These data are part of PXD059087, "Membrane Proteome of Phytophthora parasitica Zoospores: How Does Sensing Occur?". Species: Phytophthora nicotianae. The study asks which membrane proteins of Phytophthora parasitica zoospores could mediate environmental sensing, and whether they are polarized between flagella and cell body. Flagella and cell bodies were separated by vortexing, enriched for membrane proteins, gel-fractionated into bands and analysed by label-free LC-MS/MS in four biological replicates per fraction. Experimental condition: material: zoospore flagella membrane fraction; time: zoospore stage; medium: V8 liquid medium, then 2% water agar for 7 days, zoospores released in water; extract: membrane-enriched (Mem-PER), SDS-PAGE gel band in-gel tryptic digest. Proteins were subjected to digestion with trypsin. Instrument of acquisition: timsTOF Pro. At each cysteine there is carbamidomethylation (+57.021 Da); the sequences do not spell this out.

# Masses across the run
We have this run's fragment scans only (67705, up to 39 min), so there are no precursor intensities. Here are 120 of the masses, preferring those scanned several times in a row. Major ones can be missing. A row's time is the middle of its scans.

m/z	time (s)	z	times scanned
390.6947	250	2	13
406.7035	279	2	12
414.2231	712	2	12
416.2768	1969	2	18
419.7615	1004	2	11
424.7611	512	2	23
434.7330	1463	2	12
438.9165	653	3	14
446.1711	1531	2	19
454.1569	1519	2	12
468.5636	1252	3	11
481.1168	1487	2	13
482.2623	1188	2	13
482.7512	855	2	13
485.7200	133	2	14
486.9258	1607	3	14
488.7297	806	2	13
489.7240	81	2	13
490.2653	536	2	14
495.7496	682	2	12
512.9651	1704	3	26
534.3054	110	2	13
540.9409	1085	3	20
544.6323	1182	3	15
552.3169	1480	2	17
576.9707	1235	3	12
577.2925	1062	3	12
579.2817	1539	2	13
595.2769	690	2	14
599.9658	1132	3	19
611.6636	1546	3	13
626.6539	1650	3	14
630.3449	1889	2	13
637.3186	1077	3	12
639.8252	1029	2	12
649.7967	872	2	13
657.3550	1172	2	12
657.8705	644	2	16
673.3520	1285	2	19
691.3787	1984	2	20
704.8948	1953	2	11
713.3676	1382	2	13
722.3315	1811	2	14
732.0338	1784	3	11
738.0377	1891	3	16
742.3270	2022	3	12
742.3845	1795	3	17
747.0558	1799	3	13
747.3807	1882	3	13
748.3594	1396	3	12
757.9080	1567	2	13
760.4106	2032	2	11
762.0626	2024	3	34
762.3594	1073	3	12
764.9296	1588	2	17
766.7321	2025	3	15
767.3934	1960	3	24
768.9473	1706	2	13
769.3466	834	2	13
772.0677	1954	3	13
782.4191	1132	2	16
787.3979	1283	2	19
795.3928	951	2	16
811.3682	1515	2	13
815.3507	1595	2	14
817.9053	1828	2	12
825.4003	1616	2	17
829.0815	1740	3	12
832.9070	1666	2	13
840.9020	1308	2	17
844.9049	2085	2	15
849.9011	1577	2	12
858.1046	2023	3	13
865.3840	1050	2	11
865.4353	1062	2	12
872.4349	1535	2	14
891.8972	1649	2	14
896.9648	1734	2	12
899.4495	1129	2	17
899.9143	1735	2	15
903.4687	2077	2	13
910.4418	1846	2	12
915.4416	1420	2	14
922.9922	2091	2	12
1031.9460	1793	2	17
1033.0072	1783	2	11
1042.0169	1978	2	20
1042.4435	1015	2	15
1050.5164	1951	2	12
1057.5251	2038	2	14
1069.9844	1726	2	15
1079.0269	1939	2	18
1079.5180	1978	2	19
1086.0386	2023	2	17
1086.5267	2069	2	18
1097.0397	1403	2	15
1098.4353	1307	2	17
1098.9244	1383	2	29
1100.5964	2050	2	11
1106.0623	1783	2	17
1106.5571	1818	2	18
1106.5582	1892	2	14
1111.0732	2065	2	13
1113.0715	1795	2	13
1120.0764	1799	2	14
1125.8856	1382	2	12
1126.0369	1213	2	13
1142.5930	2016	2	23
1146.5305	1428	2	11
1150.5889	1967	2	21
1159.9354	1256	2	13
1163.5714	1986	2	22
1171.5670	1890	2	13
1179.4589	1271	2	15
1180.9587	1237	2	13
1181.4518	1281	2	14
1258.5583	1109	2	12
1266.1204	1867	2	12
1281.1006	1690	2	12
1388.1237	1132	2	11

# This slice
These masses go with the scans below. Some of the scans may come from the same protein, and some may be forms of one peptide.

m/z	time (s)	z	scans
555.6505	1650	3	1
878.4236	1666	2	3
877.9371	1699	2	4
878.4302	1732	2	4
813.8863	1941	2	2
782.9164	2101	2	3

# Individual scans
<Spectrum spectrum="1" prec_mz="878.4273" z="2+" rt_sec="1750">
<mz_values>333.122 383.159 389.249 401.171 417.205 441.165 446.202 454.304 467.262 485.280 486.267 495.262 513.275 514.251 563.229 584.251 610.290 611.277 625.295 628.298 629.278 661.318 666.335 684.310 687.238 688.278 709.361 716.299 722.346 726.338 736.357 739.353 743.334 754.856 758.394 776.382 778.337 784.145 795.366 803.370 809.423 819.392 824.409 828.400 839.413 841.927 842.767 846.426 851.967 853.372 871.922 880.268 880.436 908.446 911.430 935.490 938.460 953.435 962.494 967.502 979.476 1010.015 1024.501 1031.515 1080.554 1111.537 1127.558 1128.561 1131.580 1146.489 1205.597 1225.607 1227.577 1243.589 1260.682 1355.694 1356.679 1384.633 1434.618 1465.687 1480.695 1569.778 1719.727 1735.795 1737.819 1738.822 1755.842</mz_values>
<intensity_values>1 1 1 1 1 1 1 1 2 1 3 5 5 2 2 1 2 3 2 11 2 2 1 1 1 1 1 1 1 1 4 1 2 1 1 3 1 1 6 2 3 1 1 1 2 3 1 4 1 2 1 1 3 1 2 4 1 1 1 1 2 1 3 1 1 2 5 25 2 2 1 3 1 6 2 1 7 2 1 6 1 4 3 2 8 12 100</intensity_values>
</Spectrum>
Fragment matches:
383.159	b4-NH3
389.249	y3
486.267	y4-H2O
495.262	b5-H2O
513.275	b5
610.290	b6-H2O
611.277	b6-NH3
625.295	int. PNAIN(deam)N
628.298	b6
716.299	y6-NH3
776.382	y14-H2O 2+
828.400	y7-H2O
846.426	y7
1031.515	y9
1111.537	y10-NH3
1128.561	y10
1243.589	y11
1356.679	y12
1480.695	b14
1569.778	y14
1755.842	p
Putative IDs:
1) EGVNLDPNAIN(deam)NDIEK 40%
2) EGVNLDPNAINN(deam)DIEK 30%
3) EGVNLDPN(deam)AINNDIEK 10%
The fragments leave the site open.

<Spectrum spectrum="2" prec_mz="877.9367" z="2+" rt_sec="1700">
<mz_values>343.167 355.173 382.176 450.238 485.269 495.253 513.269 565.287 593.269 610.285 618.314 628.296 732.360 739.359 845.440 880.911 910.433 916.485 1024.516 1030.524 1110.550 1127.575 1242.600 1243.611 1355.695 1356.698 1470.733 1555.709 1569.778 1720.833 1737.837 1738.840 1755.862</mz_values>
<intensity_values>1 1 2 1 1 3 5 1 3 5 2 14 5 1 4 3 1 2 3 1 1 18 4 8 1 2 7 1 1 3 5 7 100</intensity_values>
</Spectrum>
Fragment matches:
382.176	b4-H2O
450.238	y8-NH3 2+
495.253	b5-H2O
513.269	b5
610.285	b6-H2O
618.314	y5
628.296	b6
732.360	y6
845.440	y7
910.433	b9
916.485	y8
1030.524	y9
1110.550	y10-NH3
1127.575	y10
1242.600	y11
1355.695	y12
1356.698	y12 13C
Putative IDs:
1) EGVNLDPNAINNDIEK 99%

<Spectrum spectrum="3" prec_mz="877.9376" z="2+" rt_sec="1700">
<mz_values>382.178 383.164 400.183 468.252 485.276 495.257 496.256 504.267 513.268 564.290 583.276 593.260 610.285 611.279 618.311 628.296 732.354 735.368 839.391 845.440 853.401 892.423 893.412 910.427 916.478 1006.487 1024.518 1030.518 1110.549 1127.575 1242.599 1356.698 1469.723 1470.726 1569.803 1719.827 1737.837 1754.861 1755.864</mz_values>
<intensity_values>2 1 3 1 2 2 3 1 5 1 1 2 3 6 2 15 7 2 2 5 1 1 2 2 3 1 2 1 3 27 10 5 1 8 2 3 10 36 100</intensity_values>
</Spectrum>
Same precursor as scan 2 and at about the same time. The peaks in common include that scan's b9, y5, y6, y7, y8, y9, y10 and y11.
Fragment matches:
400.183	b4
485.276	a5
495.257	b5-H2O
504.267	y4
513.268	b5
564.290	y10 2+
610.285	b6-H2O
618.311	y5
628.296	b6
732.354	y6
735.368	y13 2+
839.391	b8
845.440	y7
892.423	b9-H2O
910.427	b9
916.478	y8
1006.487	b10-NH3
1030.518	y9
1110.549	y10-NH3
1127.575	y10
1242.599	y11
1469.723	y13
1754.861	p
Putative IDs:
1) EGVNLDPNAINNDIEK 99%

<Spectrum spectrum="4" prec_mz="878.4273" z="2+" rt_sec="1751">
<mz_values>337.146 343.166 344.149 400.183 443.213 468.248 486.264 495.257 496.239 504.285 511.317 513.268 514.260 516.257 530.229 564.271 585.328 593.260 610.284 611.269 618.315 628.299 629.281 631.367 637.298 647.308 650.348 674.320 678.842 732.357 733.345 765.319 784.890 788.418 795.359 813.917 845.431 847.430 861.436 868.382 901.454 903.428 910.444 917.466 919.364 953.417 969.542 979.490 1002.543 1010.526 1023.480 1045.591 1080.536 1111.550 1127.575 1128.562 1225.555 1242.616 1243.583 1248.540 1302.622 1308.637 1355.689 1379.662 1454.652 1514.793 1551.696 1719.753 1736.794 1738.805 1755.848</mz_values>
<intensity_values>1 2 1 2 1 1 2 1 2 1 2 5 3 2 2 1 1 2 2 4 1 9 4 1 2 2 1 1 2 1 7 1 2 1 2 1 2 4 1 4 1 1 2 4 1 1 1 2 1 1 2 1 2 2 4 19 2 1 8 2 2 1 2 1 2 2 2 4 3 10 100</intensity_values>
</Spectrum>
Relative to scan 3, this peptide measures about 0.98 Da heavier. Shared peaks include that scan's b4, b5, b6, b9 and y5. Moved by the same mass: that scan's y6 to 733.345, y8 to 917.466, y10 to 1128.562, y11 to 1243.583.
Fragment matches:
343.166	int. NLD
400.183	b4
486.264	y4-H2O
495.257	b5-H2O
496.239	b5-NH3
513.268	b5
516.257	y9 2+
610.284	b6-H2O
611.269	b6-NH3
618.315	y5
628.299	b6
678.842	y12 2+
733.345	y6
813.917	y15 2+
910.444	b9
917.466	y8
1111.550	y10-NH3
1128.562	y10
1243.583	y11
1755.848	p
Putative IDs:
1) EGVNLDPNAIN(deam)NDIEK 90%

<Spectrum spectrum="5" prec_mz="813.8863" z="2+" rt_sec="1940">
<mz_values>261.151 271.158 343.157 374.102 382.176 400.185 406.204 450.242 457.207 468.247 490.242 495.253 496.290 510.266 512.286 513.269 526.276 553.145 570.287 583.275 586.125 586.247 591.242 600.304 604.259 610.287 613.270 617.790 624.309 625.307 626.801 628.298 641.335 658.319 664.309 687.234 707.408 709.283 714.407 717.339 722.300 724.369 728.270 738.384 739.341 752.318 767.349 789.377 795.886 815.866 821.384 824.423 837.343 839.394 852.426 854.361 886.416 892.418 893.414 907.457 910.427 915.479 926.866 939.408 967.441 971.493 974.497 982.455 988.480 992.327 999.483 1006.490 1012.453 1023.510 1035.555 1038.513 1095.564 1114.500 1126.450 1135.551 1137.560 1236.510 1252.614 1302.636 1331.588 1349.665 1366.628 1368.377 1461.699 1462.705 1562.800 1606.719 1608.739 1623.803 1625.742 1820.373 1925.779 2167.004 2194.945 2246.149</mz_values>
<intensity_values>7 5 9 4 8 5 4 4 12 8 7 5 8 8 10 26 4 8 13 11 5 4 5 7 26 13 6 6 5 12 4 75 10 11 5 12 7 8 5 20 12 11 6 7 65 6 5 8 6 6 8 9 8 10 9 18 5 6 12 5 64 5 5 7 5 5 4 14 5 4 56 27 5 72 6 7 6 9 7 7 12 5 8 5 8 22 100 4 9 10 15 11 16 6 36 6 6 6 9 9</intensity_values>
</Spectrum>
Relative to scan 2, this peptide measures about 128.10 Da lighter. Shared peaks include scan 2's b5, b6 and b9. Shifted by that mass: that scan's y6 to 604.259 (y5 here), y7 to 717.339 (y6 here), y10 to 999.483 (y9 here), y11 to 1114.500 (y10 here).
Fragment matches:
382.176	b4-H2O
400.185	b4
457.207	int. INND
495.253	b5-H2O
510.266	int. PNAIN
513.269	b5
586.247	y5-H2O
600.304	a6
604.259	y5
610.287	b6-H2O
624.309	int. PNAINN
628.298	b6
717.339	y6
821.384	b8-H2O
839.394	b8
892.418	b9-H2O
893.414	b9-NH3
910.427	b9
982.455	y9-NH3
999.483	y9
1006.490	b10-NH3
1023.510	b10
1114.500	y10
1137.560	b11
1366.628	b13
1461.699	b14-H2O
1462.705	b14-NH3
Putative IDs:
1) EGVNLDPNAINNDIE 99%

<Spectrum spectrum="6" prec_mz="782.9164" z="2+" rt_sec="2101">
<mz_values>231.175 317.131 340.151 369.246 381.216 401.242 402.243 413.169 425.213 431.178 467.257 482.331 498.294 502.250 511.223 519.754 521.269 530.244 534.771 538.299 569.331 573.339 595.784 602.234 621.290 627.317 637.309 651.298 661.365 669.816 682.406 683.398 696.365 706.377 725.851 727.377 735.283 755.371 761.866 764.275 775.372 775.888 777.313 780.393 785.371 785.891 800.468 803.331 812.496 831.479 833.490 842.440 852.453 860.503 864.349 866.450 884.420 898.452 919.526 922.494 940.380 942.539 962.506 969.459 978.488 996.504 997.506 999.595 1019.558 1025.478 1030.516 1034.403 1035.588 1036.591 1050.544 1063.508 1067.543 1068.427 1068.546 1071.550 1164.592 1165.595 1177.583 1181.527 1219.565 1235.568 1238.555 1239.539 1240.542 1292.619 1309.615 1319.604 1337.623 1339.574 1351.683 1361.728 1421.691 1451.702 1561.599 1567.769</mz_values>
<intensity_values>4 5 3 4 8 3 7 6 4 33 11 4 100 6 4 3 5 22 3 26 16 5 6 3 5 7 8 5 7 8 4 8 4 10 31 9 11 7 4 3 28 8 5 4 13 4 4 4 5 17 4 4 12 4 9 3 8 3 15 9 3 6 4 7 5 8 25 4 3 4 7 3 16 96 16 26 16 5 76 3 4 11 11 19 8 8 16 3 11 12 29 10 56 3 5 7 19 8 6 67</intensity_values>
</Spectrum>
Fragment matches:
401.242	y4
413.169	b4-H2O
431.178	b4
498.294	y5
502.250	a5
530.244	b5
569.331	y6
978.488	b9-H2O
996.504	b9
1035.588	y10
1067.543	b10
1164.592	b11
Putative IDs:
1) TDVDVPQQLAPPVSV 99%

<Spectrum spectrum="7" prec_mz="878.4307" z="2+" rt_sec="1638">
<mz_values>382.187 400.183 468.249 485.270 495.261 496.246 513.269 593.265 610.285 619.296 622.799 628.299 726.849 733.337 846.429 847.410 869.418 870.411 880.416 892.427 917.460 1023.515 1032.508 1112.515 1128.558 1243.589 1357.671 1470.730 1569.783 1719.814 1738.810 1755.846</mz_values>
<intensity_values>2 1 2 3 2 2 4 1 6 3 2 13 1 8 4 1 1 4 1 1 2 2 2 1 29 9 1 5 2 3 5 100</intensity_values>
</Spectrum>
The same precursor as scan 4, but 2 min earlier. A modification may sit on another residue here, which would move the fragments between the two sites. Shared peaks include that scan's b4, b5, b6, y6, y8, y10 and y11.
Fragment matches:
400.183	b4
495.261	b5-H2O
496.246	b5-NH3
513.269	b5
610.285	b6-H2O
619.296	y5
628.299	b6
726.849	y13-H2O 2+
733.337	y6
846.429	y7
869.418	p-H2O 2+
892.427	b9-H2O
917.460	y8
1023.515	b10
1128.558	y10
1243.589	y11
1470.730	y13
1569.783	y14
1755.846	p
Putative IDs:
1) EGVNLDPNAINN(deam)DIEK 90%
2) EGVNLDPNAIN(deam)NDIEK 5%
The fragments leave the site open.

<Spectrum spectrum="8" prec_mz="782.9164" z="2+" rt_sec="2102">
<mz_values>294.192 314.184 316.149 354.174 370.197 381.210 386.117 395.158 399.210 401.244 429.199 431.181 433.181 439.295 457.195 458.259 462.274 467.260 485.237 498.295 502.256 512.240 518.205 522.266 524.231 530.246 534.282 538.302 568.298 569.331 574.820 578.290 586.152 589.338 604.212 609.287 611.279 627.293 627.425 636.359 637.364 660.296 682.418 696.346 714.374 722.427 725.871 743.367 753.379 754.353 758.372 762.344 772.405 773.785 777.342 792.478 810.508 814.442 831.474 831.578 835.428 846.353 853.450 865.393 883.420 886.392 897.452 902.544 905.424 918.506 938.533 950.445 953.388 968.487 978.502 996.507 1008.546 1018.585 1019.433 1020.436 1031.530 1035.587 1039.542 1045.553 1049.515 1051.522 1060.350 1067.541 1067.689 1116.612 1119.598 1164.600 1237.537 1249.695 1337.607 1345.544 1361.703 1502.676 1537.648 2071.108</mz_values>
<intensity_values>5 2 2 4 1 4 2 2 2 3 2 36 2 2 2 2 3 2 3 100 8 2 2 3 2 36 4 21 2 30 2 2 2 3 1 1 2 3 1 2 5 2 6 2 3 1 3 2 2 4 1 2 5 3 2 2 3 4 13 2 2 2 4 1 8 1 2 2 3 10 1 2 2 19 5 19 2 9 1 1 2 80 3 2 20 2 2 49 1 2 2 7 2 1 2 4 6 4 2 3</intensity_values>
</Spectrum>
Same precursor as scan 6 and at about the same time. Shared peaks include scan 6's b5, b9, b10, b11, y4, y5, y6 and y10.
Fragment matches:
316.149	b3
401.244	y4
429.199	int. DVDV
431.181	b4
467.260	int. PQQL
498.295	y5
502.256	a5
512.240	b5-H2O
530.246	b5
538.302	int. PQQLA
569.331	y6
609.287	b6-H2O
627.293	b6
682.418	y7
883.420	b8
938.533	y9
978.502	b9-H2O
996.507	b9
1035.587	y10
1039.542	a10
1049.515	b10-H2O
1067.541	b10
1164.600	b11
1249.695	y12
Putative IDs:
1) TDVDVPQQLAPPVSV 99%

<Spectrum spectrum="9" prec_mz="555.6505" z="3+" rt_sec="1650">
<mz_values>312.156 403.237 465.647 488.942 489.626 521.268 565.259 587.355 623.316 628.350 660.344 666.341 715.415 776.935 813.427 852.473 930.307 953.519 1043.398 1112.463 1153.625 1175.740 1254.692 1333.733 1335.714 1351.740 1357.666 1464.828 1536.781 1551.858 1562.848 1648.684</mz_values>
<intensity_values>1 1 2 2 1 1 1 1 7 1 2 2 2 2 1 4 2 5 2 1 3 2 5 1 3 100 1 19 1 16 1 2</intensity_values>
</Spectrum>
Fragment matches:
403.237	y3
587.355	y5
715.415	y6
852.473	y7
953.519	y8
1254.692	y11
1333.733	y12-H2O
1351.740	y12
1464.828	y13
1551.858	y14
Putative IDs:
1) LSLPTSITHQAIVER 99%

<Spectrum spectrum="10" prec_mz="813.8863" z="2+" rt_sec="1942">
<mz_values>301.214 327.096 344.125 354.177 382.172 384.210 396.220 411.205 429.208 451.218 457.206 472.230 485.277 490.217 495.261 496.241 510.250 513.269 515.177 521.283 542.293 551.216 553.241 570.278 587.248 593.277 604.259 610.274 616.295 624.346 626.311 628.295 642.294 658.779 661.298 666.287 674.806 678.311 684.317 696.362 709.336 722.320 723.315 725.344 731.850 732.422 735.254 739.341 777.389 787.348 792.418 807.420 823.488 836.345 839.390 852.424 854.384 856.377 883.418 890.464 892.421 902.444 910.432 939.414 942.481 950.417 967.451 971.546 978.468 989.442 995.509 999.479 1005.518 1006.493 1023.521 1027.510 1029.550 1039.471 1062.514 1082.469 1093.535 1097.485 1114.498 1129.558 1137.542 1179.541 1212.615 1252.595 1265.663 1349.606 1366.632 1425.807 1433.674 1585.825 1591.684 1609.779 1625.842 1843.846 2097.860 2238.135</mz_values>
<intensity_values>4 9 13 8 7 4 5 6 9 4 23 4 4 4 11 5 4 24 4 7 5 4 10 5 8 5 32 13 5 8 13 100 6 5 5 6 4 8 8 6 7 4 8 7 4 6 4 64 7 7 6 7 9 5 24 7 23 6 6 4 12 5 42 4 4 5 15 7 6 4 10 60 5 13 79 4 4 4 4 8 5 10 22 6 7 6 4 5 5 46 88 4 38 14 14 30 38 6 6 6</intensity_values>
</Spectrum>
Same precursor as scan 5 and at about the same time. Shared peaks include scan 5's b8, b9, b10, b11, b13, y5, y9 and y10.
Fragment matches:
382.172	b4-H2O
457.206	int. INND
485.277	a5
490.217	y4
495.261	b5-H2O
496.241	b5-NH3
513.269	b5
604.259	y5
628.295	b6
725.344	b7
839.390	b8
892.421	b9-H2O
910.432	b9
999.479	y9
1005.518	b10-H2O
1006.493	b10-NH3
1023.521	b10
1097.485	y10-NH3
1114.498	y10
1137.542	b11
1349.606	b13-NH3
1366.632	b13
Putative IDs:
1) EGVNLDPNAINNDIE 99%

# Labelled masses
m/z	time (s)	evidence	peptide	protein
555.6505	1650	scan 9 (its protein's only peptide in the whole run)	LSLPTSITHQAIVER	ABC transporter G family member 15 (A0A0W8B114) (rests on one peptide)
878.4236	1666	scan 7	EGVNLDPNAINN(deam)DIEK (site uncertain)	Uncharacterized protein (W2JKU6)
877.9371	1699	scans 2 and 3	EGVNLDPNAINNDIEK	Uncharacterized protein (W2JKU6)
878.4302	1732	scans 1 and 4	EGVNLDPNAIN(deam)NDIEK	Uncharacterized protein (W2JKU6)
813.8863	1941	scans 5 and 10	EGVNLDPNAINNDIE	Uncharacterized protein (W2JKU6)
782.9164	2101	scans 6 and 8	TDVDVPQQLAPPVSV	Uncharacterized protein (W2JKU6)

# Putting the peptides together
- Scans 2, 3, 4, 5, 6, 7, 8 and 10: 3 peptides of Uncharacterized protein (L916_03204, W2JKU6). These scans cover residues 165-180 and 203-217 of its 217 residues. Scan 1 may belong here too.